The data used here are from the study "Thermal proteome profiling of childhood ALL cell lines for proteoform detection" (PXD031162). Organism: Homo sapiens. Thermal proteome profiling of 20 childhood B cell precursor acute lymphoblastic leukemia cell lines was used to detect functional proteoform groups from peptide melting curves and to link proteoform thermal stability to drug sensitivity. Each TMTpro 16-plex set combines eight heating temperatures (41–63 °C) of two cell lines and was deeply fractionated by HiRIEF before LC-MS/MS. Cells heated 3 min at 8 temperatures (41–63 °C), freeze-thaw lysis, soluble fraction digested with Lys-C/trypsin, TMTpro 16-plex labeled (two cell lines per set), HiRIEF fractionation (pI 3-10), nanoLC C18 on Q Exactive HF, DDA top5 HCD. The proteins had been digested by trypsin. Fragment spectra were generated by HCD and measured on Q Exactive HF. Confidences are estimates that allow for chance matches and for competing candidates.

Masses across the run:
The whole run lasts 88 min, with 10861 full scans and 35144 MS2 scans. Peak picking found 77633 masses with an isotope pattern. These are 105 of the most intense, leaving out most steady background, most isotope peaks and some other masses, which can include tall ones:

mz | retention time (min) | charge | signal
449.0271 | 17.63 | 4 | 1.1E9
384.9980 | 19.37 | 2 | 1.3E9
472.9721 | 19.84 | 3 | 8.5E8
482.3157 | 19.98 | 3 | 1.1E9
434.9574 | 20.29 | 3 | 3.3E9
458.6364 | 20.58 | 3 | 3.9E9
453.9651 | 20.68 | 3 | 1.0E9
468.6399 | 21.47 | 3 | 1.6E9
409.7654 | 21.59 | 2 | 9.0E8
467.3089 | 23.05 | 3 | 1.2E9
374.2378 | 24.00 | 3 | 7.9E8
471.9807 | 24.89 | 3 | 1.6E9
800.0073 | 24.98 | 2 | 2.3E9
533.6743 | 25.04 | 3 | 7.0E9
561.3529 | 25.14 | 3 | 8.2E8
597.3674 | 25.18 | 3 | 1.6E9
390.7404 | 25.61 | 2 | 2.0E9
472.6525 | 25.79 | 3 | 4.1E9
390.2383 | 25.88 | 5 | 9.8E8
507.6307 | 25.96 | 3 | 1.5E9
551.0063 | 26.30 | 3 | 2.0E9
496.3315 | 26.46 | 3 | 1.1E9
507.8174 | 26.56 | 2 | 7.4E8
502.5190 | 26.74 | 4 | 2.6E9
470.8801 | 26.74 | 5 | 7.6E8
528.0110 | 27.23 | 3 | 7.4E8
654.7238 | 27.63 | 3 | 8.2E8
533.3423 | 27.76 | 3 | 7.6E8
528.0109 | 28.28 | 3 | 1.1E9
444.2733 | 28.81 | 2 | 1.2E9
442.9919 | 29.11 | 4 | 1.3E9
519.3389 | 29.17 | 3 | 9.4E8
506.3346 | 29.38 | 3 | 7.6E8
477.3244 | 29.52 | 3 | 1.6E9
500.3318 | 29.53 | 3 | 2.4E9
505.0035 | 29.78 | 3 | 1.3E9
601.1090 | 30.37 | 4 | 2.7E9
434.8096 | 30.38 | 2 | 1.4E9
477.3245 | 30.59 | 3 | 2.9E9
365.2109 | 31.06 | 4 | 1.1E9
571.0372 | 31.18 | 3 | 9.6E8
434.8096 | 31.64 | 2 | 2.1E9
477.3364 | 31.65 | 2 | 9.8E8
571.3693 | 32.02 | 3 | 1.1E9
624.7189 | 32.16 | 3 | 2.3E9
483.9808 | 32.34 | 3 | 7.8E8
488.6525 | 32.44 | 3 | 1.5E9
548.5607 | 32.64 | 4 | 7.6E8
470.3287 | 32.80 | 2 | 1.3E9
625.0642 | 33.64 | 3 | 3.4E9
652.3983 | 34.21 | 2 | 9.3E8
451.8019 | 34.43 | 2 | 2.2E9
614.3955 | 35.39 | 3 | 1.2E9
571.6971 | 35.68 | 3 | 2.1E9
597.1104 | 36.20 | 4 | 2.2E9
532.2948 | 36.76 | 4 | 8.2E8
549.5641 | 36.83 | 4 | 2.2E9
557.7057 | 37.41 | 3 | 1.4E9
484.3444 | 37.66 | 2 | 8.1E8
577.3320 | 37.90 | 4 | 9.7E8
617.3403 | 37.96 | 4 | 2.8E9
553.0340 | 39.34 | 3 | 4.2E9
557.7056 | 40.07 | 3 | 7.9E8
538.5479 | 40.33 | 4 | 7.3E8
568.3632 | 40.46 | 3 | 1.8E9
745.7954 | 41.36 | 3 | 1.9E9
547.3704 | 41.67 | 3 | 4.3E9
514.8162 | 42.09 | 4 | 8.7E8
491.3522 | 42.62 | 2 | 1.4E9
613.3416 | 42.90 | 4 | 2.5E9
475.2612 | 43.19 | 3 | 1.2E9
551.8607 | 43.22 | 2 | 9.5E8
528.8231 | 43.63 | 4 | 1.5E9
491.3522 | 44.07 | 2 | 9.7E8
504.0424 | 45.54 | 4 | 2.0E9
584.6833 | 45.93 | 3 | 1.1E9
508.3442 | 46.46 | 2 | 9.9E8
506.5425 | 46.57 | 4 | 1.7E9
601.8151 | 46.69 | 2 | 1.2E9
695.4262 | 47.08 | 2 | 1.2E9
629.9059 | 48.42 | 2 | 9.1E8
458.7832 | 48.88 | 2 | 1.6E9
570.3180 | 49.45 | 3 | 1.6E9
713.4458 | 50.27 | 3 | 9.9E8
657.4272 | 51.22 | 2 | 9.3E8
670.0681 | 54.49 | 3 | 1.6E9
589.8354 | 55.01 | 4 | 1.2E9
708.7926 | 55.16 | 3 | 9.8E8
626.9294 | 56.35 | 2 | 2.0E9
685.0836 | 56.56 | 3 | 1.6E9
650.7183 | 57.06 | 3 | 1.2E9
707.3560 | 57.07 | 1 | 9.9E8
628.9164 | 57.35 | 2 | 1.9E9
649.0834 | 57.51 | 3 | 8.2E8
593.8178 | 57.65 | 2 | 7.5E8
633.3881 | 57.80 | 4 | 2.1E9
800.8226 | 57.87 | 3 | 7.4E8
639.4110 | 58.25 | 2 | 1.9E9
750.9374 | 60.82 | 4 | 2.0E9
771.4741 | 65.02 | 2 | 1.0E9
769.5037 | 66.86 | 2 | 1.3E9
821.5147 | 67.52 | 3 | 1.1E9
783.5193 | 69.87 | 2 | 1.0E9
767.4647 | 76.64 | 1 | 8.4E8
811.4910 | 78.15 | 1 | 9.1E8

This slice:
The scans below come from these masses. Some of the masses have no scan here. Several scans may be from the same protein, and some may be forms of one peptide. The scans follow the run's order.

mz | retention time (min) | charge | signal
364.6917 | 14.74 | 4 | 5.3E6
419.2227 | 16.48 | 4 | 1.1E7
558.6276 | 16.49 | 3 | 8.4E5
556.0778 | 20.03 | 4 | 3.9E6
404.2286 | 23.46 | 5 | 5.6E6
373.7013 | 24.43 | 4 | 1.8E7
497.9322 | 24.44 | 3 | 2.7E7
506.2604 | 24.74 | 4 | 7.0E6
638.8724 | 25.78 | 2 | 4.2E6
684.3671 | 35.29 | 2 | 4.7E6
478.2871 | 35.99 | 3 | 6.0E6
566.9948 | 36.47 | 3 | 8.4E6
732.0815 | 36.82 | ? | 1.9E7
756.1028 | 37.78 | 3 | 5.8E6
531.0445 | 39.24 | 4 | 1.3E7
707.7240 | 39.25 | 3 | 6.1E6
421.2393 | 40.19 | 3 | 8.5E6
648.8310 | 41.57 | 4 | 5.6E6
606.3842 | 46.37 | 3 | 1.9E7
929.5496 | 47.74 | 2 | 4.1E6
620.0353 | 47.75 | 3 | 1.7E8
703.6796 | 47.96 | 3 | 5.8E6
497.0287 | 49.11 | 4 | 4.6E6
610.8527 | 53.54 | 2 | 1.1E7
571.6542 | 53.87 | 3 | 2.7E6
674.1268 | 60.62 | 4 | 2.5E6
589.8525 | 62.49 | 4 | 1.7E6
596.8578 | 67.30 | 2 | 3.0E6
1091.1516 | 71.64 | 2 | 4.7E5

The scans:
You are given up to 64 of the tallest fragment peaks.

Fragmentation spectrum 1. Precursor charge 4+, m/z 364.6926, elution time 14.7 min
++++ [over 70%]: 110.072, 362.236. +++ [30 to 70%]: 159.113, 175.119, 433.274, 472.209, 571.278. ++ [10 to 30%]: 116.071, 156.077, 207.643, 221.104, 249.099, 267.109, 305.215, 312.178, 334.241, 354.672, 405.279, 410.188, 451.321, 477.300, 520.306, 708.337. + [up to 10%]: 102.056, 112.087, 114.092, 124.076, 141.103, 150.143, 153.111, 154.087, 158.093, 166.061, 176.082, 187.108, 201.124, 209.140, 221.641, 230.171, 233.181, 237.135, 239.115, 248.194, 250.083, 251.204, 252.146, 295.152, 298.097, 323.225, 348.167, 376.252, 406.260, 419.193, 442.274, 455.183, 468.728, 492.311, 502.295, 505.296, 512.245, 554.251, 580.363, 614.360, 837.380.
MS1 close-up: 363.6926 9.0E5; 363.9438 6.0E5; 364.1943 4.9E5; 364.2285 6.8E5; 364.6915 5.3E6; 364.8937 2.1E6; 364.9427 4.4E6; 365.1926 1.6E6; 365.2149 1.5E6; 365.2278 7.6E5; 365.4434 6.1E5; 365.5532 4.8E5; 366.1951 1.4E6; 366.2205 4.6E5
Proposed sequence: (+304.21)-GASVEHVC(+57.02)HR, probability 99%
Source protein: Developmentally-regulated GTP-binding protein 2 (DRG2, P55039)
Ion assignments:
- E immonium, 102.056
- H immonium, 110.072
- R-NH3 immonium, 112.087
- y1-NH3, 158.093
- internal SV-CO, 159.113
- y1, 175.119
- internal SV, 187.108
- internal HV-CO, 209.140
- internal HV, 237.135
- internal EH-CO, 239.115
- internal EH-H2O, 249.099
- internal EH, 267.109
- y2-NH3, 295.152
- internal C(+57.02)H, 298.097
- tag ion, 305.215
- y2, 312.178
- a1, 334.241
- y5²⁺, 354.672
- b1, 362.236
- a2, 405.279
- y6-H2O²⁺, 410.188
- y6²⁺, 419.193
- b2, 433.274
- y3-NH3, 455.183
- y7²⁺, 468.728
- y3, 472.209
- a3, 492.311
- b3-H2O, 502.295
- y8²⁺, 512.245
- b3, 520.306
- y4-NH3, 554.251
- y4, 571.278
- y5, 708.337
- y6, 837.380

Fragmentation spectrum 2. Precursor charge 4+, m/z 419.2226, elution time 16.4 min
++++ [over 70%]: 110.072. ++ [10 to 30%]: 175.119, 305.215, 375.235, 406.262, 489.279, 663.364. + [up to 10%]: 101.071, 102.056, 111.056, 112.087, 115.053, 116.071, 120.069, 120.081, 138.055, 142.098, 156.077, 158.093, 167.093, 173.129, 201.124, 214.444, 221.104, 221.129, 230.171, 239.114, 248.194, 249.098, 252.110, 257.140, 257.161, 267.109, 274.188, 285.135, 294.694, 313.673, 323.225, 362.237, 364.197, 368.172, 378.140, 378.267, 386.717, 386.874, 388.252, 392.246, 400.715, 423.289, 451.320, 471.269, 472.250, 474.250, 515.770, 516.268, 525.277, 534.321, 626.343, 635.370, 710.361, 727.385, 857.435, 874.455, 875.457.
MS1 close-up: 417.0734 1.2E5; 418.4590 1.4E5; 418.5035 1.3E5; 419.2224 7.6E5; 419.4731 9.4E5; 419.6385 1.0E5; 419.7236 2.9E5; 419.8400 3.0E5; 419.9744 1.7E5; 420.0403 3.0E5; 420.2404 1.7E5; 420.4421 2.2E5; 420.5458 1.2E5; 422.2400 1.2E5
Proposed sequence: (+304.21)-TQEHFTHNTVR, probability 99%
Source protein: Isoform 2 of Protein phosphatase 3 catalytic subunit alpha (PPP3CA, Q08209-2) (or a close relative)
Ion assignments:
- Q immonium, 101.071
- E immonium, 102.056
- H immonium, 110.072
- R-NH3 immonium, 112.087
- F immonium, 120.081
- y1-NH3, 158.093
- internal TV-CO, 173.129
- y1, 175.119
- internal TV, 201.124
- internal TH-H2O, 221.104
- internal TH, 239.114
- internal EH-H2O, 249.098
- internal HN, 252.110
- internal HF-CO, 257.140
- y2-NH3, 257.161
- internal EH, 267.109
- y2, 274.188
- internal HF, 285.135
- tag ion, 305.215
- y5²⁺, 313.673
- y6²⁺, 364.197
- y3, 375.235
- a1, 378.267
- b4²⁺, 400.715
- b1, 406.262
- y4-H2O, 471.269
- y4-NH3, 472.250
- b5²⁺, 474.250
- y4, 489.279
- b6-H2O²⁺, 515.770
- b6-H2O²⁺ iso1, 516.268
- b2, 534.321
- y5, 626.343
- a3, 635.370
- b3, 663.364
- y6-NH3, 710.361
- y6, 727.385
- y7-NH3, 857.435
- y7, 874.455

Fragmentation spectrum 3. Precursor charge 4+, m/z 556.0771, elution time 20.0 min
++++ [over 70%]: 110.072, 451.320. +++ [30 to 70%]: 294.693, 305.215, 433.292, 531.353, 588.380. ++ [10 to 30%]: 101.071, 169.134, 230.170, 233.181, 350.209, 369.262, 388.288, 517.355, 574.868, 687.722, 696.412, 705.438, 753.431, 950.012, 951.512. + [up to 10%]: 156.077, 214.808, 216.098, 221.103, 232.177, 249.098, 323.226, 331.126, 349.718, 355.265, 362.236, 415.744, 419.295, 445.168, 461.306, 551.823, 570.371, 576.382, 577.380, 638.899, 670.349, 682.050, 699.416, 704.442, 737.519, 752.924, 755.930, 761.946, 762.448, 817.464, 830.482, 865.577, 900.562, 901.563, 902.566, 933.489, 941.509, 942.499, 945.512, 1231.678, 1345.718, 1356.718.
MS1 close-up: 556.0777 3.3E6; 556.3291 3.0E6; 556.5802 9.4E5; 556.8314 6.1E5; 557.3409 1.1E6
Proposed sequence: (+304.21)-K(+304.21)QPVSQDNQHK(+304.21), probability 99%
Source protein: CASP8-associated protein 2 (CASP8AP2, Q9UKL3)
Ion assignments:
- Q immonium, 101.071
- H immonium, 110.072
- internal SQ, 216.098
- y2²⁺, 294.693
- tag ion, 305.215
- internal SQD, 331.126
- y3-NH3²⁺, 350.209
- b1²⁺, 369.262
- y4²⁺, 415.744
- b2²⁺, 433.292
- internal SQDN, 445.168
- y1, 451.320
- b4²⁺, 531.353
- precursor-NH3⁴⁺, 551.823
- y2-H2O, 570.371
- b5²⁺, 574.868
- y2, 588.380
- b6²⁺, 638.899
- y9-NH3²⁺, 670.349
- b7²⁺, 696.412
- y3-NH3, 699.416
- b1, 737.519
- b8²⁺, 753.431
- b9²⁺, 817.464
- y4, 830.482
- b2, 865.577
- y5, 945.512
- y9, 1356.718

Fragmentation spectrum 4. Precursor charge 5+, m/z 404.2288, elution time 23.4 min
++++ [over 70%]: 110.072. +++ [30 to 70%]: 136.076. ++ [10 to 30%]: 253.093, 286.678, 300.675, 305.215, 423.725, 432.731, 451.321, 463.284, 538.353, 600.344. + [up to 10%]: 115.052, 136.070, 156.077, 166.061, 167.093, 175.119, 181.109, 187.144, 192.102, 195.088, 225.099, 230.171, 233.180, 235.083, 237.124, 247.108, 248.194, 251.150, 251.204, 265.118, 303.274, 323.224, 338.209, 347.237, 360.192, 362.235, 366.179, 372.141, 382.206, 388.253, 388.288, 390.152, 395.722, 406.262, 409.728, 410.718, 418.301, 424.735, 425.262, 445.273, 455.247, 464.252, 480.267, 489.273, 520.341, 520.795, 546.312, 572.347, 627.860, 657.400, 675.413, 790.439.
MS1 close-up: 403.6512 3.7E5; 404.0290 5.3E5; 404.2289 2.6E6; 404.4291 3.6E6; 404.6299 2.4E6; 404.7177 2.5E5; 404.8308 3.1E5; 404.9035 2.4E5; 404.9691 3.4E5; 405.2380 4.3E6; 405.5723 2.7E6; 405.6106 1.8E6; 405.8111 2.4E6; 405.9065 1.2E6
Proposed sequence: (+304.21)-TGHYTLIHDHSK(+304.21), probability 99%
Source protein: Prolyl 3-hydroxylase OGFOD1 (OGFOD1, Q8N543)
Ion assignments:
- H immonium, 110.072
- Y immonium, 136.076
- internal GH-CO, 167.093
- internal GH, 195.088
- internal HS, 225.099
- internal YT-CO, 237.124
- internal YT-H2O, 247.108
- internal IH, 251.150
- internal HD, 253.093
- internal YT, 265.118
- b3²⁺, 300.675
- tag ion, 305.215
- y3²⁺, 338.209
- internal IHD, 366.179
- b4²⁺, 382.206
- internal HDH, 390.152
- y4²⁺, 395.722
- b1, 406.262
- b5-H2O²⁺, 423.725
- b5²⁺, 432.731
- b2-H2O, 445.273
- y1, 451.321
- y5-H2O²⁺, 455.247
- b2, 463.284
- y5²⁺, 464.252
- b6-H2O²⁺, 480.267
- b6²⁺, 489.273
- y2-H2O, 520.341
- y6²⁺, 520.795
- y2, 538.353
- a3, 572.347
- b3, 600.344
- y8²⁺, 627.860
- y3-H2O, 657.400
- y3, 675.413
- y4, 790.439

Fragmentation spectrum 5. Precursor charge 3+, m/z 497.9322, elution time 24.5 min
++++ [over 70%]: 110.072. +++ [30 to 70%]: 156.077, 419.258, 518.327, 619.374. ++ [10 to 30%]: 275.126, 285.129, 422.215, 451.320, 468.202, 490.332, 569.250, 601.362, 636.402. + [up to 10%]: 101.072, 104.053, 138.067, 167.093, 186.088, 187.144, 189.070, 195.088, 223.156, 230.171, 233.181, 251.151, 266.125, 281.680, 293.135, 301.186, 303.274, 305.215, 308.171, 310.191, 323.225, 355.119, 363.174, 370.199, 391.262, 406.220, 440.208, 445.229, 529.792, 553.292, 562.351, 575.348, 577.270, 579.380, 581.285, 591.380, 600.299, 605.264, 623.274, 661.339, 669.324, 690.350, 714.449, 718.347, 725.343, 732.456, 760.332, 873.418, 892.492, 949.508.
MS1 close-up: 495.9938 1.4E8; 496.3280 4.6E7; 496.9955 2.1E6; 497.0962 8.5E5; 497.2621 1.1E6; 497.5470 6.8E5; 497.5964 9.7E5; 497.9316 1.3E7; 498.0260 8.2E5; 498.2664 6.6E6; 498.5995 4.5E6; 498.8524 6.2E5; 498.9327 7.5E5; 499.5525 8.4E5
Proposed sequence: (+304.21)-NVTLC(+57.02)GHLHH, probability 99%
Source protein: 116 kDa U5 small nuclear ribonucleoprotein component (EFTUD2, Q15029)
Ion assignments:
- H immonium, 110.072
- y1-H2O, 138.067
- y1, 156.077
- internal GH-CO, 167.093
- internal GH, 195.088
- internal HL-CO, 223.156
- internal HL, 251.151
- y2-H2O, 275.126
- y2, 293.135
- tag ion, 305.215
- internal GHL, 308.171
- internal C(+57.02)GH, 355.119
- a1, 391.262
- y3, 406.220
- b1, 419.258
- internal GHLH, 445.229
- internal LC(+57.02)GH, 468.202
- a2, 490.332
- b2, 518.327
- a3, 591.380
- y5, 600.299
- b3-H2O, 601.362
- b3, 619.374
- b4-H2O, 714.449
- b4, 732.456
- y6, 760.332
- y7, 873.418
- b5, 892.492
- b6, 949.508

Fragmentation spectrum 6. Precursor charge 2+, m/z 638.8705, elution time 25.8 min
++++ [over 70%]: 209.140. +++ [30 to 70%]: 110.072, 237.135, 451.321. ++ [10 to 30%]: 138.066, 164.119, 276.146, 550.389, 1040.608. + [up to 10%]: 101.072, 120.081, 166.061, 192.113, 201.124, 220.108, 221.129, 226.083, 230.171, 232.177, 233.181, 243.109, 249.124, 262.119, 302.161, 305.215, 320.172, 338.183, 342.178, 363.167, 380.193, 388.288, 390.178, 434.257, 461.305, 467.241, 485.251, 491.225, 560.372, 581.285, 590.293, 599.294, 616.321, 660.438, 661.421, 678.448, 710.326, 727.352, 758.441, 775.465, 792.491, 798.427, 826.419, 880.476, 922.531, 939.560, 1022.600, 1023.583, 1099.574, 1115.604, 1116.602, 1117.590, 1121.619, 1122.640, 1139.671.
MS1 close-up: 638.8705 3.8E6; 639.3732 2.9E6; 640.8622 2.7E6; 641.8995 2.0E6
Proposed sequence: HVTFNQVK(+304.21), probability 99%
Source protein: Tryptophan--tRNA ligase, cytoplasmic (WARS1, P23381)
Ion assignments:
- Q immonium, 101.072
- H immonium, 110.072
- F immonium, 120.081
- internal VT, 201.124
- a2, 209.140
- internal TF-CO, 221.129
- b2, 237.135
- internal NQ, 243.109
- internal TF, 249.124
- internal FN, 262.119
- tag ion, 305.215
- b3-H2O, 320.172
- b3, 338.183
- internal NQV, 342.178
- internal TFN, 363.167
- internal FNQ, 390.178
- y1, 451.321
- b4-H2O, 467.241
- b4, 485.251
- internal TFNQ, 491.225
- y2, 550.389
- b5-H2O, 581.285
- b5, 599.294
- y3-H2O, 660.438
- y3-NH3, 661.421
- y3, 678.448
- b6-NH3, 710.326
- b6, 727.352
- y4-NH3, 775.465
- y4, 792.491
- a7, 798.427
- b7, 826.419
- y5-NH3, 922.531
- y5, 939.560
- y6-H2O, 1022.600
- y6-NH3, 1023.583
- y6, 1040.608
- y7-NH3, 1122.640
- y7, 1139.671

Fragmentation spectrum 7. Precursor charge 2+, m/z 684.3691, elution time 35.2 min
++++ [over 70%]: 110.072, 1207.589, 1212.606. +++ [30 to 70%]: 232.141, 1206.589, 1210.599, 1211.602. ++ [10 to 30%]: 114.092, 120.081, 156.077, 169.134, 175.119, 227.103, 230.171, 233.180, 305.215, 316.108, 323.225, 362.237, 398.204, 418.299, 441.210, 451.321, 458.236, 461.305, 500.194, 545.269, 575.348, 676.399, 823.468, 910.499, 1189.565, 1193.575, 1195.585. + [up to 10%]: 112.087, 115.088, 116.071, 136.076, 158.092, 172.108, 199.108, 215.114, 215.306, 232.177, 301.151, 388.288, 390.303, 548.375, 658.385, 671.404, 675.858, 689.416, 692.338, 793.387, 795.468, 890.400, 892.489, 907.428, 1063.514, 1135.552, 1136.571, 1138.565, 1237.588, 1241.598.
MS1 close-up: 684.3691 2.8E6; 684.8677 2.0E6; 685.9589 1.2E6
Proposed sequence: (+304.21)-GVNTFSPEGR, probability 99%
Source protein: Proteasome subunit alpha type-5 (PSMA5, P28066)
Ion assignments:
- R-NH3 immonium, 112.087
- F immonium, 120.081
- y1-NH3, 158.092
- y1, 175.119
- y2-NH3, 215.114
- y2, 232.141
- tag ion, 305.215
- b1, 362.237
- y4-NH3, 441.210
- y4, 458.236
- b2, 461.305
- y5, 545.269
- b3, 575.348
- b4-H2O, 658.385
- precursor-NH3²⁺, 675.858
- b4, 676.399
- y6, 692.338
- y7, 793.387
- a5, 795.468
- b5, 823.468
- y8-NH3, 890.400
- b6-H2O, 892.489
- y8, 907.428
- b6, 910.499

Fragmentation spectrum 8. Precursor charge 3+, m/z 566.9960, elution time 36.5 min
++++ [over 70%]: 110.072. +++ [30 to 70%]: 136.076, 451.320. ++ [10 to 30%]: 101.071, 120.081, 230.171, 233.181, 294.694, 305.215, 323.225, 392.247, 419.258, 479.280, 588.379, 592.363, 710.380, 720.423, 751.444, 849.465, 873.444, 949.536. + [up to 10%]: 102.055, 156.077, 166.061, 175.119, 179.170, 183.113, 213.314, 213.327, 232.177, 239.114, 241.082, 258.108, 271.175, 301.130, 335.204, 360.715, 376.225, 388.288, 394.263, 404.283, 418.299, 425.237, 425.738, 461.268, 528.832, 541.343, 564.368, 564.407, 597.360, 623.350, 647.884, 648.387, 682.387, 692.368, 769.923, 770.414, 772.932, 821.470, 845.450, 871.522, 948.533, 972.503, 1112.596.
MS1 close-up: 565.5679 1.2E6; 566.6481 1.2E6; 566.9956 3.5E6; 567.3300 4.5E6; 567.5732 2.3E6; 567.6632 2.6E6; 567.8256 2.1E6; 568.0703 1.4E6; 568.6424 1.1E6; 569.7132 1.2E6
Proposed sequence: (+304.21)-SSLQEVYHK(+304.21), probability 99%
Source protein: Proteasome subunit alpha type-5 (PSMA5, P28066)
Ion assignments:
- Q immonium, 101.071
- E immonium, 102.055
- H immonium, 110.072
- Y immonium, 136.076
- internal QE, 258.108
- y2²⁺, 294.694
- internal YH, 301.130
- tag ion, 305.215
- y3²⁺, 376.225
- b1, 392.247
- y1, 451.320
- b2-H2O, 461.268
- b2, 479.280
- a3, 564.368
- y2, 588.379
- b3, 592.363
- b4, 720.423
- y3, 751.444
- a5, 821.470
- b5, 849.465
- b6, 948.533

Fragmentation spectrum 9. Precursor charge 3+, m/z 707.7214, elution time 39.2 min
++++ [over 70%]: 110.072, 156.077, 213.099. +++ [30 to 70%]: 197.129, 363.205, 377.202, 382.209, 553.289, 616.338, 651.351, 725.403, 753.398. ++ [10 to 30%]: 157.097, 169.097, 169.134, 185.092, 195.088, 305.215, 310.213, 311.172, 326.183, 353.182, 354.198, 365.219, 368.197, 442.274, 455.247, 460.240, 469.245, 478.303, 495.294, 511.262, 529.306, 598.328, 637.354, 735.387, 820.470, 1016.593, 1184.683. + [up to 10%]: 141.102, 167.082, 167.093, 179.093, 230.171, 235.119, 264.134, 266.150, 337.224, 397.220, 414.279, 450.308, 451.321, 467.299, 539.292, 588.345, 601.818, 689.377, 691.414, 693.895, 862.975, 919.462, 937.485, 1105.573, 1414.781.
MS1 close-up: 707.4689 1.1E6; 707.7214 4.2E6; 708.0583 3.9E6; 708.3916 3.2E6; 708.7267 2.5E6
Proposed sequence: (+304.21)-HSSHPSPAPVLPVNALGH, probability 99%
Source protein: Autism susceptibility gene 2 protein (AUTS2, Q8WXX7)
Ion assignments:
- H immonium, 110.072
- internal PA-CO, 141.102
- y1, 156.077
- internal PS-CO, 157.097
- internal PS-H2O, 167.082
- internal PA, 169.097
- internal PV-CO, 169.134
- internal PS, 185.092
- y2-H2O, 195.088
- internal PV, 197.129
- y2, 213.099
- internal HP, 235.119
- internal PAP, 266.150
- tag ion, 305.215
- internal PVL, 310.213
- internal PVN, 311.172
- y3, 326.183
- internal PSPA, 353.182
- y7²⁺, 354.198
- internal PAPV, 365.219
- b4-H2O²⁺, 368.197
- b4²⁺, 377.202
- internal PVNA, 382.209
- y4, 397.220
- a1, 414.279
- b1, 442.274
- b6-H2O²⁺, 460.240
- b6²⁺, 469.245
- internal PAPVL, 478.303
- internal PVNAL, 495.294
- y5, 511.262
- b2, 529.306
- b8²⁺, 553.289
- a3, 588.345
- b3-H2O, 598.328
- b9²⁺, 601.818
- b3, 616.338
- b10²⁺, 651.351
- a4, 725.403
- b4-H2O, 735.387
- b4, 753.398
- y8, 820.470
- b14²⁺, 862.975
- b6, 937.485
- y10, 1016.593
- b8, 1105.573
- y12, 1184.683
- b11, 1414.781

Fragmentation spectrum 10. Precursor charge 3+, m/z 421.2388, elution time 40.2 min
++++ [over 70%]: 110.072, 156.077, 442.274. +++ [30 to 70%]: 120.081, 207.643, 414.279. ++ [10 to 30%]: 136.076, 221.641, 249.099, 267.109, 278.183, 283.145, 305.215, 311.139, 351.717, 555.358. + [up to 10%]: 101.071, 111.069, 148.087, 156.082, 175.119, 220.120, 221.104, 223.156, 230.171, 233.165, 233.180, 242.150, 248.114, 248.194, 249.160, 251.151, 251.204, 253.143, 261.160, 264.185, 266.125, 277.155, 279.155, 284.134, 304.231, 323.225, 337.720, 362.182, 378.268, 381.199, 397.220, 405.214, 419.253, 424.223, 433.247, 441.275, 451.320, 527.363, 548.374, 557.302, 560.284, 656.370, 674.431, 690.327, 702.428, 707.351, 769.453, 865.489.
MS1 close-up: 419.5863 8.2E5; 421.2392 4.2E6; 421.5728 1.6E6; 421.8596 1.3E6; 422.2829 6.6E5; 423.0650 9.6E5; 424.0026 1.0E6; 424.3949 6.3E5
Proposed sequence: (+304.21)-HIFYLQH, probability 99%
Source protein: Protein prenyltransferase alpha subunit repeat-containing protein 1 (PTAR1, Q7Z6K3)
Ion assignments:
- Q immonium, 101.071
- H immonium, 110.072
- F immonium, 120.081
- Y immonium, 136.076
- y1, 156.077
- b1²⁺, 221.641
- internal IF-CO, 233.165
- internal LQ, 242.150
- internal YL-CO, 249.160
- internal IF, 261.160
- y2-H2O, 266.125
- y2-NH3, 267.109
- internal YL, 277.155
- b2²⁺, 278.183
- internal FY-CO, 283.145
- y2, 284.134
- tag ion, 305.215
- internal FY, 311.139
- b3²⁺, 351.717
- y3, 397.220
- internal YLQ, 405.214
- a1, 414.279
- internal IFY, 424.223
- b4²⁺, 433.247
- b1, 442.274
- a2, 527.363
- b2, 555.358
- y4, 560.284
- a3, 674.431
- y5-NH3, 690.327
- b3, 702.428
- y5, 707.351
- b4, 865.489

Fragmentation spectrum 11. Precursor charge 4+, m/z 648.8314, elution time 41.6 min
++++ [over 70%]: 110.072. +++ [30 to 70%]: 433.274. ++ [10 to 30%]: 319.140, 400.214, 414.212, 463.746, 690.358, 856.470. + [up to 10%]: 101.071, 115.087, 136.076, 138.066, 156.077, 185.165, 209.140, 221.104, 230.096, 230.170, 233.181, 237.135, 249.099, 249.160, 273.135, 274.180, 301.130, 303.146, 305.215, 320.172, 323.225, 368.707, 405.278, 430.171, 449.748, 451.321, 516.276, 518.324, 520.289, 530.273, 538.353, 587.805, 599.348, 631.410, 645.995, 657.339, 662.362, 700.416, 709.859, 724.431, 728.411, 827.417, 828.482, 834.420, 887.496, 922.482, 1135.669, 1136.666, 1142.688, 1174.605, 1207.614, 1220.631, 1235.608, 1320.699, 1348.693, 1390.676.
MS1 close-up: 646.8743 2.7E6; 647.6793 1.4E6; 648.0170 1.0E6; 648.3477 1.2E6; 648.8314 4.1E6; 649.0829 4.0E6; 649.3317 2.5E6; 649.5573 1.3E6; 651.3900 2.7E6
Proposed sequence: (+304.21)-QPC(+57.02)HVIYTDYRPTPLQHY, probability 99%
Source protein: Exosome RNA helicase MTR4 (MTREX, P42285)
Ion assignments:
- Q immonium, 101.071
- H immonium, 110.072
- Y immonium, 136.076
- internal HV-CO, 209.140
- internal HV, 237.135
- y2-H2O, 301.130
- tag ion, 305.215
- y2, 319.140
- internal YR, 320.172
- a1, 405.278
- b4²⁺, 414.212
- y3-NH3, 430.171
- b1, 433.274
- b5²⁺, 463.746
- b6²⁺, 520.289
- y9²⁺, 587.805
- b13³⁺, 645.995
- y5, 657.339
- a3, 662.362
- b3, 690.358
- b9²⁺, 709.859
- b4, 827.417
- y9, 1174.605
- y11, 1390.676

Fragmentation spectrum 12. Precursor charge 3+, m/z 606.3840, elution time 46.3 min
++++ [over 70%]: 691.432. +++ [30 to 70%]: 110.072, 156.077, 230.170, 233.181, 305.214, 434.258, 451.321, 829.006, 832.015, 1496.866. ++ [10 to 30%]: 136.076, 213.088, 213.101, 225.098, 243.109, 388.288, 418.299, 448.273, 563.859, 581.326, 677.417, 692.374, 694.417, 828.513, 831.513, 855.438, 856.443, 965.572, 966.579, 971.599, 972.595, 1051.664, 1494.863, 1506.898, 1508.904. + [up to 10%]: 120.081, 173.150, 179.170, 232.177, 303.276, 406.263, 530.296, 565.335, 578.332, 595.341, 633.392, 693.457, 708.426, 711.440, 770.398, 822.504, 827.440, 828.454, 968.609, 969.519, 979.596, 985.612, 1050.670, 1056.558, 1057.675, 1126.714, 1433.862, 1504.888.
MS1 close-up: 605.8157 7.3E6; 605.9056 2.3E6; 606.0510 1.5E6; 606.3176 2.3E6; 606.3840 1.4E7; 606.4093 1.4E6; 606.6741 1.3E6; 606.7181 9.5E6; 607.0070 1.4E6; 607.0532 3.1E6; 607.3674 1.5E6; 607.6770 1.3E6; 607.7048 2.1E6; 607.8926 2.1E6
Proposed sequence: (+304.21)-EFLK(+304.21)PE(+14.02)K(+304.21), probability 90%
Source protein: Prolyl 3-hydroxylase OGFOD1 (OGFOD1, Q8N543)
Ion assignments:
- F immonium, 120.081
- tag ion, 305.214
- a1, 406.263
- b1, 434.258
- y1, 451.321
- b4²⁺, 563.859
- b2, 581.326
- y3, 691.432
- b3, 694.417
- b4, 1126.714

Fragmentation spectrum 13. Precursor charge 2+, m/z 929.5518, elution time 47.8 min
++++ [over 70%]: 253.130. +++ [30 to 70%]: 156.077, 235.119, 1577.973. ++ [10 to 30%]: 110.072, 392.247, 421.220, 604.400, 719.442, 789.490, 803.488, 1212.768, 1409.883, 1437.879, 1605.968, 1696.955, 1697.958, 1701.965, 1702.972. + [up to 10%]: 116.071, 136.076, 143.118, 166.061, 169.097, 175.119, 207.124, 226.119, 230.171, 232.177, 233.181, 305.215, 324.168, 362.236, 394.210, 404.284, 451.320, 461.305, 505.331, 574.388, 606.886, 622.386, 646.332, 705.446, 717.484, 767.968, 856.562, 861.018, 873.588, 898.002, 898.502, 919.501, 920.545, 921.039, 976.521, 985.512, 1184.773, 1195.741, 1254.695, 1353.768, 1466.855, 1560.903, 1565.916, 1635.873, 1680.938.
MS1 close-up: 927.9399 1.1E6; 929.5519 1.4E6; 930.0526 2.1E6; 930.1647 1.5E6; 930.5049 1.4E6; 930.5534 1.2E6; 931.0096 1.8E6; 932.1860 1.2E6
Proposed sequence: (+304.21)-SIVIRPLEPQPAPH, probability 99%
Source protein: 116 kDa U5 small nuclear ribonucleoprotein component (EFTUD2, Q15029)
Ion assignments:
- H immonium, 110.072
- y1, 156.077
- internal PA, 169.097
- internal PQ, 226.119
- y2-H2O, 235.119
- y2, 253.130
- tag ion, 305.215
- y3, 324.168
- b1, 392.247
- internal PQPA, 394.210
- y4, 421.220
- b2, 505.331
- b3, 604.400
- b8²⁺, 606.886
- y6, 646.332
- b4, 717.484
- b10²⁺, 719.442
- b11²⁺, 767.968
- b12²⁺, 803.488
- b5-NH3, 856.562
- b5, 873.588
- precursor-H2O²⁺, 920.545
- precursor-NH3²⁺, 921.039
- y9, 985.512
- a8, 1184.773
- b8-NH3, 1195.741
- b8, 1212.768
- y11, 1254.695
- y12, 1353.768
- a10, 1409.883
- b10, 1437.879
- y13, 1466.855
- a12, 1577.973
- b12, 1605.968

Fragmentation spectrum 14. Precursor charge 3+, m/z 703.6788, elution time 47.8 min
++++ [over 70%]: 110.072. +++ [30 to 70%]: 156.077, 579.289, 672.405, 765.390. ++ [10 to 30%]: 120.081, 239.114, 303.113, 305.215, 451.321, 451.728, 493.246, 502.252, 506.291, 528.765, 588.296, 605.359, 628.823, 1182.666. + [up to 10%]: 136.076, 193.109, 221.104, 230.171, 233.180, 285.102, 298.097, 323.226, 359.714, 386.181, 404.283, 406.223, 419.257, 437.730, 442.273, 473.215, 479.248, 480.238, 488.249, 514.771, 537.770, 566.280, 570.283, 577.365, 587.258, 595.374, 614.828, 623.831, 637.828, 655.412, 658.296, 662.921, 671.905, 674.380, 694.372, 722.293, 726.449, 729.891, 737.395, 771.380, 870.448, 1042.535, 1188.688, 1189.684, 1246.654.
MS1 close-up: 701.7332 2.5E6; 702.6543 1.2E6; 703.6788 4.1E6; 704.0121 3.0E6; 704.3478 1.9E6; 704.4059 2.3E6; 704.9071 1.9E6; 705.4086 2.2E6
Proposed sequence: (+304.21)-NSVC(+57.02)HTATVIANSFM(+15.99)H, probability 99%
Source protein: 26S proteasome non-ATPase regulatory subunit 1 (PSMD1, Q99460)
Ion assignments:
- H immonium, 110.072
- F immonium, 120.081
- y1, 156.077
- y2-CH4SO, 239.114
- y2-H2O, 285.102
- internal C(+57.02)H, 298.097
- y2, 303.113
- tag ion, 305.215
- y3-CH4SO, 386.181
- b1, 419.257
- b5²⁺, 451.728
- y4-CH4SO, 473.215
- b6-H2O²⁺, 493.246
- b6²⁺, 502.252
- b2, 506.291
- b7-H2O²⁺, 528.765
- b7²⁺, 537.770
- a3, 577.365
- b8-H2O²⁺, 579.289
- y5-CH4SO, 587.258
- b8²⁺, 588.296
- b3, 605.359
- b9-H2O²⁺, 628.823
- b9²⁺, 637.828
- y6-CH4SO, 658.296
- b10²⁺, 694.372
- y6, 722.293
- b11²⁺, 729.891
- a4, 737.395
- b4, 765.390
- y7-CH4SO, 771.380
- y8-CH4SO, 870.448
- y10-CH4SO, 1042.535

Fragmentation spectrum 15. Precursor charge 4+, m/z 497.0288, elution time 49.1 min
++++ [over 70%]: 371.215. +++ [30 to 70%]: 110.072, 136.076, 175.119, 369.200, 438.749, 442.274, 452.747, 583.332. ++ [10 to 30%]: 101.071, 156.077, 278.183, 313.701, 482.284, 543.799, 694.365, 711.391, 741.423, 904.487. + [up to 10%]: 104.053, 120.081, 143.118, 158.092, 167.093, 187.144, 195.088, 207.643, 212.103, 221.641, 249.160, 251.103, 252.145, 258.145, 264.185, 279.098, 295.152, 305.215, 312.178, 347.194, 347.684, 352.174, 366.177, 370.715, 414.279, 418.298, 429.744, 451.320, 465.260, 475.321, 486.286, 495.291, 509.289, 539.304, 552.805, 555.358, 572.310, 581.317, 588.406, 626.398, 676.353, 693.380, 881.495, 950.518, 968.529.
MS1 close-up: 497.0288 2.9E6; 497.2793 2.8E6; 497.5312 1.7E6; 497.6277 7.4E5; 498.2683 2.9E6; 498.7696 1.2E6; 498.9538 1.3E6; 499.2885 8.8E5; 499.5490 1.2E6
Proposed sequence: (+304.21)-HIAN(+0.98)YISGIQTIGHR, probability 99%
Source protein: Splicing factor 3B subunit 3 (SF3B3, Q15393)
Ion assignments:
- Q immonium, 101.071
- H immonium, 110.072
- Y immonium, 136.076
- y1-NH3, 158.092
- internal GH-CO, 167.093
- y1, 175.119
- internal GH, 195.088
- b1²⁺, 221.641
- internal N(+0.98)Y-CO, 251.103
- internal ISG, 258.145
- b2²⁺, 278.183
- internal N(+0.98)Y, 279.098
- y2-NH3, 295.152
- tag ion, 305.215
- y2, 312.178
- b3²⁺, 313.701
- y6-H2O²⁺, 347.194
- y6-NH3²⁺, 347.684
- y3-NH3, 352.174
- y3, 369.200
- b4²⁺, 371.215
- a1, 414.279
- b1, 442.274
- b5²⁺, 452.747
- y4-NH3, 465.260
- y4, 482.284
- b6²⁺, 509.289
- b7-H2O²⁺, 543.799
- b7²⁺, 552.805
- b2, 555.358
- b8-H2O²⁺, 572.310
- b8²⁺, 581.317
- y5, 583.332
- b3, 626.398
- y6-H2O, 693.380
- y6-NH3, 694.365
- y6, 711.391
- b4, 741.423
- y8, 881.495
- b5, 904.487
- y9-H2O, 950.518
- y9, 968.529

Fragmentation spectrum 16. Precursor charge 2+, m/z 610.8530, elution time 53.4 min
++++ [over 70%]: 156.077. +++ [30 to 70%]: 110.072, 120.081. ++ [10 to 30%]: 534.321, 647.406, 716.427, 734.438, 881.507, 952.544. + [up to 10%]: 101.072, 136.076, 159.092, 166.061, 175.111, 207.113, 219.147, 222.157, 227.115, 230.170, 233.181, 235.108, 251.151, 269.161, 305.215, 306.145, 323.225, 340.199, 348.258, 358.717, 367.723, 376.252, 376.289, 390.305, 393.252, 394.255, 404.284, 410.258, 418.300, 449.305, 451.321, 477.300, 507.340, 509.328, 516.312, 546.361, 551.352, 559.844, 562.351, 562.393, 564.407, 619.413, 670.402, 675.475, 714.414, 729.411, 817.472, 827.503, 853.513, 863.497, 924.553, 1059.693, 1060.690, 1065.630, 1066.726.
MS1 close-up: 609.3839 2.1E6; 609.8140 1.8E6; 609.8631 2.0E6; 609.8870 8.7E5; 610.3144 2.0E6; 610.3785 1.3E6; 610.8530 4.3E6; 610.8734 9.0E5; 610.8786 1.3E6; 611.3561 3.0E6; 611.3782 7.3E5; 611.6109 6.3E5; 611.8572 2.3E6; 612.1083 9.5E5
Proposed sequence: (+304.21)-ATGISFAIH, probability 99%
Source protein: Splicing factor 3B subunit 3 (SF3B3, Q15393)
Ion assignments:
- H immonium, 110.072
- F immonium, 120.081
- y1, 156.077
- internal SF-CO, 207.113
- internal SF, 235.108
- y2-H2O, 251.151
- y2, 269.161
- tag ion, 305.215
- internal SFA, 306.145
- y3, 340.199
- a1, 348.258
- b1, 376.252
- a2, 449.305
- b2, 477.300
- b3-H2O, 516.312
- b3, 534.321
- a4, 619.413
- b4, 647.406
- b5-H2O, 716.427
- b5, 734.438
- a6, 853.513
- b6-H2O, 863.497
- b6, 881.507
- a7, 924.553
- b7, 952.544
- b8, 1065.630

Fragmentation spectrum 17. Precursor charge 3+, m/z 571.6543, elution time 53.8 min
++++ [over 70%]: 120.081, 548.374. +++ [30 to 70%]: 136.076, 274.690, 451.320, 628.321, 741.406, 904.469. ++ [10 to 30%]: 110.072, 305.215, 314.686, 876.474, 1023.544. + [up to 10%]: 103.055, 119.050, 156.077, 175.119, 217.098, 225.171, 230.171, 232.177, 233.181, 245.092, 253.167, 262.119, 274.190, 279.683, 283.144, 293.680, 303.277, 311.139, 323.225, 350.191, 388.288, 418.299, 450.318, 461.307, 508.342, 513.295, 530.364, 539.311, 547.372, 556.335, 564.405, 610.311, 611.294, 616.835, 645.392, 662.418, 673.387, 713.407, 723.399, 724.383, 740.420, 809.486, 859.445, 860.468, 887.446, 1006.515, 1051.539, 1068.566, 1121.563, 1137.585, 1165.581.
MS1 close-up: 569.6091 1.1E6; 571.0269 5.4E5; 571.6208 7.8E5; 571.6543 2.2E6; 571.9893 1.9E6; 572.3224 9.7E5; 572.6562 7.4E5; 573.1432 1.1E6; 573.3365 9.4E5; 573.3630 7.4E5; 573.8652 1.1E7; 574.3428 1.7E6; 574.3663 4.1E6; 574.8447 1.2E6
Proposed sequence: RLWGDIYFNPK(+304.21), probability 99%
Source protein: 116 kDa U5 small nuclear ribonucleoprotein component (EFTUD2, Q15029)
Ion assignments:
- F immonium, 120.081
- Y immonium, 136.076
- b2-NH3, 253.167
- internal FN, 262.119
- y2²⁺, 274.690
- internal YF-CO, 283.144
- tag ion, 305.215
- internal YF, 311.139
- y1, 451.320
- b4, 513.295
- y2-H2O, 530.364
- y2, 548.374
- b5-H2O, 610.311
- b5-NH3, 611.294
- b5, 628.321
- y3-NH3, 645.392
- y3, 662.418
- a6, 713.407
- b6-H2O, 723.399
- b6-NH3, 724.383
- b6, 741.406
- y4, 809.486
- a7, 876.474
- b7-NH3, 887.446
- b7, 904.469
- a8, 1023.544
- b8, 1051.539
- a9, 1137.585
- b9, 1165.581

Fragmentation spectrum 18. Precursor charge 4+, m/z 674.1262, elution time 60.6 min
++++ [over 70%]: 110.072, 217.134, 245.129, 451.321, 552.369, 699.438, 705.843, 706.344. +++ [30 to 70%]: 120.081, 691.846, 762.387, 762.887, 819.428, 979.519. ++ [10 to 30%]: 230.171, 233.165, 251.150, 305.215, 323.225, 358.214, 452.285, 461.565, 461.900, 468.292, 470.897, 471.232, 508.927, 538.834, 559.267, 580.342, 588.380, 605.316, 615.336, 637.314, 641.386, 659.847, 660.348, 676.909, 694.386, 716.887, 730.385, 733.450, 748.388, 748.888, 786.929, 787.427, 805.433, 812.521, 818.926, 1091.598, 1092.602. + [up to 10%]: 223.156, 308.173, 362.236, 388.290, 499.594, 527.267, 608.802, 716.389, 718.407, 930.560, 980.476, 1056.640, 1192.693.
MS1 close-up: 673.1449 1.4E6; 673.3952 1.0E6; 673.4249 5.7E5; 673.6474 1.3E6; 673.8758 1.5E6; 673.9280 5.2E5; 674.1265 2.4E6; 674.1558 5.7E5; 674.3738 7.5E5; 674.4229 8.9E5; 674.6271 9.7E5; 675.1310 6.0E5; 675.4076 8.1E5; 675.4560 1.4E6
Proposed sequence: (+304.21)-GPSSEAM(+15.99)HVGHLIPFIFTK(+304.21) via the M+1 peak, probability 99%
Source protein: Tryptophan--tRNA ligase, cytoplasmic (WARS1, P23381)
Ion assignments:
- H immonium, 110.072
- F immonium, 120.081
- internal PF-CO, 217.134
- internal HL-CO, 223.156
- internal PF, 245.129
- internal HL, 251.150
- tag ion, 305.215
- internal GHL, 308.173
- internal IPF, 358.214
- b1, 362.236
- y1, 451.321
- b11³⁺, 470.897
- b11³⁺ iso1, 471.232
- y2, 552.369
- b8²⁺, 559.267
- b9²⁺, 608.802
- b10²⁺, 637.314
- y3, 699.438
- b11²⁺, 705.843
- b11²⁺ iso1, 706.344
- y16³⁺, 716.389
- y4, 812.521
- b13²⁺, 818.926
- b13²⁺ iso1, 819.428
- b7, 980.476
- y6, 1056.640

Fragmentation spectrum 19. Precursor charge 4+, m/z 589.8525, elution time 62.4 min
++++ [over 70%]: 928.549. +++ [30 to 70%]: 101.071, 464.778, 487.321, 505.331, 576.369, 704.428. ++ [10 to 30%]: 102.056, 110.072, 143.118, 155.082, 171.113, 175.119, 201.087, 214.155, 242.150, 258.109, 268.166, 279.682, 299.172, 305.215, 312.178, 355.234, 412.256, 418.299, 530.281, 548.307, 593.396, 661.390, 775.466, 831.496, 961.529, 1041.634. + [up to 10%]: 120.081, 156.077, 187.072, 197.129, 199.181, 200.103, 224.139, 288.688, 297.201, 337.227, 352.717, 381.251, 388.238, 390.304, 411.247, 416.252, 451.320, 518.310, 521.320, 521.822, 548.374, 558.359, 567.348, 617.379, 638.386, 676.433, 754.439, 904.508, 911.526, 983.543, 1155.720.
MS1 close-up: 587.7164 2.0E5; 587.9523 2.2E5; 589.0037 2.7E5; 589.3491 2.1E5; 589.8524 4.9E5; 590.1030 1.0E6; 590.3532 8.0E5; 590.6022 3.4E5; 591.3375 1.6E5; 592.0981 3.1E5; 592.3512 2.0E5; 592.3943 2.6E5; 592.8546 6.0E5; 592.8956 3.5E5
Proposed sequence: (+304.21)-LSAQAEGLQLLPGLIHVHR, probability 99%
Source protein: Nitric oxide synthase 3 (NOS3, P29474)
Ion assignments:
- Q immonium, 101.071
- E immonium, 102.056
- H immonium, 110.072
- internal GL-CO, 143.118
- internal PG, 155.082
- internal GL, 171.113
- y1, 175.119
- internal EG, 187.072
- internal AQ, 200.103
- internal AE, 201.087
- internal LQ-CO, 214.155
- internal LQ, 242.150
- internal AEG, 258.109
- internal LPG, 268.166
- internal GLQ, 299.172
- tag ion, 305.215
- y2, 312.178
- internal LQL, 355.234
- internal LLPG, 381.251
- a1, 390.304
- y3, 411.247
- internal GLQL, 412.256
- y7²⁺, 416.252
- b1, 418.299
- y8²⁺, 464.778
- b2-H2O, 487.321
- b2, 505.331
- internal PGLIH, 518.310
- y9²⁺, 521.320
- y9²⁺ iso1, 521.822
- y4, 548.307
- a3, 548.374
- b3-H2O, 558.359
- b3, 576.369
- internal PGLIHV, 617.379
- y5, 661.390
- a4, 676.433
- b4, 704.428
- b5, 775.466
- y7, 831.496
- b6, 904.508
- y8-NH3, 911.526
- y8, 928.549
- b7, 961.529
- y9, 1041.634

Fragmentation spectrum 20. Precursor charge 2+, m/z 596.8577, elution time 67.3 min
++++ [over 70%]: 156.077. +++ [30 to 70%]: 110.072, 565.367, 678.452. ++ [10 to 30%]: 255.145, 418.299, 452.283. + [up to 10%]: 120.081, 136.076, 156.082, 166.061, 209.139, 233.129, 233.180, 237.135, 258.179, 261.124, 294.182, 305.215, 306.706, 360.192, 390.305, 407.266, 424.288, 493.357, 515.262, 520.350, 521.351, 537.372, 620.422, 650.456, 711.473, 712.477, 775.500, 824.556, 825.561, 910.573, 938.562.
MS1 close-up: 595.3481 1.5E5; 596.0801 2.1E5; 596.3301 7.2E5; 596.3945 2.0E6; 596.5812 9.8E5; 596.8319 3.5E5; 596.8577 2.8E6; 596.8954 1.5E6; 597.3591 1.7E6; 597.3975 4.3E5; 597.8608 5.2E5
Proposed sequence: (+304.21)-FLLPYVH, probability 98%
Source protein: Protein prenyltransferase alpha subunit repeat-containing protein 1 (PTAR1, Q7Z6K3)
Ion assignments:
- H immonium, 110.072
- F immonium, 120.081
- Y immonium, 136.076
- y1, 156.077
- internal PY-CO, 233.129
- y2-H2O, 237.135
- y2, 255.145
- internal PY, 261.124
- tag ion, 305.215
- internal PYV, 360.192
- a1, 424.288
- b1, 452.283
- y4, 515.262
- a2, 537.372
- b2, 565.367
- a3, 650.456
- b3, 678.452
- b4, 775.500
- a5, 910.573
- b5, 938.562

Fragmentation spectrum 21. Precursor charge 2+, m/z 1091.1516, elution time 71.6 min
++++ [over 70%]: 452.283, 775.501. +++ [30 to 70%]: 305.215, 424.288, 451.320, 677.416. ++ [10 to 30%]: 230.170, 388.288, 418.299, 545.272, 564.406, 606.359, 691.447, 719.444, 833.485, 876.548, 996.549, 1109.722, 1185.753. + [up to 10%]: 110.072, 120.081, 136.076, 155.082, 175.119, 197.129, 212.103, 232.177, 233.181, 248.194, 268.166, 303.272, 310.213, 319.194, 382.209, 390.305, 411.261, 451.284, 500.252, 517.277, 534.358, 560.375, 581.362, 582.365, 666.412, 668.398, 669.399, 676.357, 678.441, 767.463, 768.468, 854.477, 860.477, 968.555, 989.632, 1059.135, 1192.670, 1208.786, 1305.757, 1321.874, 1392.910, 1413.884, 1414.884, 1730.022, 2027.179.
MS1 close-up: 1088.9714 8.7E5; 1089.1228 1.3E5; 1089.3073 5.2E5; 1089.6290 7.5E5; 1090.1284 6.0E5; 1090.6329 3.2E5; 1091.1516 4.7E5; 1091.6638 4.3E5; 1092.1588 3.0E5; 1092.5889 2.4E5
Proposed sequence: (+304.21)-FPGINYPVLTPNLK(+304.21), probability 99%
Source protein: Hydroxymethylglutaryl-CoA lyase, mitochondrial (HMGCL, P35914)
Ion assignments:
- F immonium, 120.081
- Y immonium, 136.076
- internal PG, 155.082
- internal PV, 197.129
- internal PN, 212.103
- internal PGI, 268.166
- tag ion, 305.215
- internal PVL, 310.213
- internal PGIN, 382.209
- internal PVLT, 411.261
- a1, 424.288
- y1, 451.320
- b1, 452.283
- internal PGINY, 545.272
- y2, 564.406
- b3, 606.359
- y3, 678.441
- a4, 691.447
- b4, 719.444
- y4, 775.501
- b5, 833.485
- y5, 876.548
- a6, 968.555
- y6, 989.632
- b6, 996.549
- y8, 1185.753
- b8, 1192.670
- b9, 1305.757
- y13, 1730.022

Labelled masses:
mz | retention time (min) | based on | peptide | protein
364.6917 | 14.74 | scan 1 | (+304.21)-GASVEHVC(+57.02)HR | DRG2
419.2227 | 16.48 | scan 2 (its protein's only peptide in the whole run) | (+304.21)-TQEHFTHNTVR | PPP3CA (or a close relative) (rests on one peptide)
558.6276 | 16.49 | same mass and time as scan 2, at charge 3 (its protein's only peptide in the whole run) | (+304.21)-TQEHFTHNTVR | PPP3CA (or a close relative) (rests on one peptide)
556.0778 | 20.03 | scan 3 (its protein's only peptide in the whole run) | (+304.21)-K(+304.21)QPVSQDNQHK(+304.21) | CASP8AP2 (rests on one peptide)
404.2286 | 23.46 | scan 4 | (+304.21)-TGHYTLIHDHSK(+304.21) | OGFOD1
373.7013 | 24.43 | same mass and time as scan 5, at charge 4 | (+304.21)-NVTLC(+57.02)GHLHH | EFTUD2
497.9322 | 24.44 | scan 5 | (+304.21)-NVTLC(+57.02)GHLHH | EFTUD2
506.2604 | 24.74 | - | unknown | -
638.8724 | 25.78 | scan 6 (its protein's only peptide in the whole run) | HVTFNQVK(+304.21) | WARS1 (rests on one peptide)
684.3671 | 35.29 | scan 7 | (+304.21)-GVNTFSPEGR | PSMA5
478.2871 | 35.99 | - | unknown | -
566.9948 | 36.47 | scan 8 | (+304.21)-SSLQEVYHK(+304.21) | PSMA5
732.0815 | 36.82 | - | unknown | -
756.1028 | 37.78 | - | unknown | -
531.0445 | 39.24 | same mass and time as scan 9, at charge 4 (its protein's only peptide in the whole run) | (+304.21)-HSSHPSPAPVLPVNALGH | AUTS2 (rests on one peptide)
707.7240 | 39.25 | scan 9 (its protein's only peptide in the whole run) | (+304.21)-HSSHPSPAPVLPVNALGH | AUTS2 (rests on one peptide)
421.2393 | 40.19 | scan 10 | (+304.21)-HIFYLQH | PTAR1
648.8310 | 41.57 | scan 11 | (+304.21)-QPC(+57.02)HVIYTDYRPTPLQHY | MTREX
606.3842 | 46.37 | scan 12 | (+304.21)-EFLK(+304.21)PE(+14.02)K(+304.21) | OGFOD1
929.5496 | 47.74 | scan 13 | (+304.21)-SIVIRPLEPQPAPH | EFTUD2
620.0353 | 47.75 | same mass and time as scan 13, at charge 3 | (+304.21)-SIVIRPLEPQPAPH | EFTUD2
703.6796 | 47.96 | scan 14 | (+304.21)-NSVC(+57.02)HTATVIANSFM(+15.99)H | PSMD1
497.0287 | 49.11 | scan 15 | (+304.21)-HIAN(+0.98)YISGIQTIGHR | SF3B3
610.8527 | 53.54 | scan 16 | (+304.21)-ATGISFAIH | SF3B3
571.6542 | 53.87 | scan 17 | RLWGDIYFNPK(+304.21) | EFTUD2
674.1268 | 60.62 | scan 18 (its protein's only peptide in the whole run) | (+304.21)-GPSSEAM(+15.99)HVGHLIPFIFTK(+304.21) via the M+1 peak | WARS1 (rests on one peptide)
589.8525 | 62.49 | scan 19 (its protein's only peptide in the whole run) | (+304.21)-LSAQAEGLQLLPGLIHVHR | NOS3 (rests on one peptide)
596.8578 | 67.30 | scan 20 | (+304.21)-FLLPYVH | PTAR1
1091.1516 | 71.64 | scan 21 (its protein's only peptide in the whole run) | (+304.21)-FPGINYPVLTPNLK(+304.21) | HMGCL (rests on one peptide)

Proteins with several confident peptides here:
- Scans 4 and 12: 2 peptides of Prolyl 3-hydroxylase OGFOD1 (OGFOD1, Q8N543). These scans cover residues 297-303 and 444-455 of its 542 residues.
- Scans 5, 13 and 17: 3 peptides of 116 kDa U5 small nuclear ribonucleoprotein component (EFTUD2, Q15029). These scans cover residues 131-140, 342-352 and 915-928 of its 972 residues.
- Scans 6 and 18: 2 peptides of Tryptophan--tRNA ligase, cytoplasmic (WARS1, P23381). These scans cover residues 163-181 and 257-264 of its 471 residues.
- Scans 7 and 8: 2 peptides of Proteasome subunit alpha type-5 (PSMA5, P28066). These scans cover residues 11-20 and 179-187 of its 241 residues.
- Scans 10 and 20: 2 peptides of Protein prenyltransferase alpha subunit repeat-containing protein 1 (PTAR1, Q7Z6K3). These scans cover residues 63-69 and 318-324 of its 402 residues.
- Scans 15 and 16: 2 peptides of Splicing factor 3B subunit 3 (SF3B3, Q15393). These scans cover residues 11-19 and 985-999 of its 1217 residues.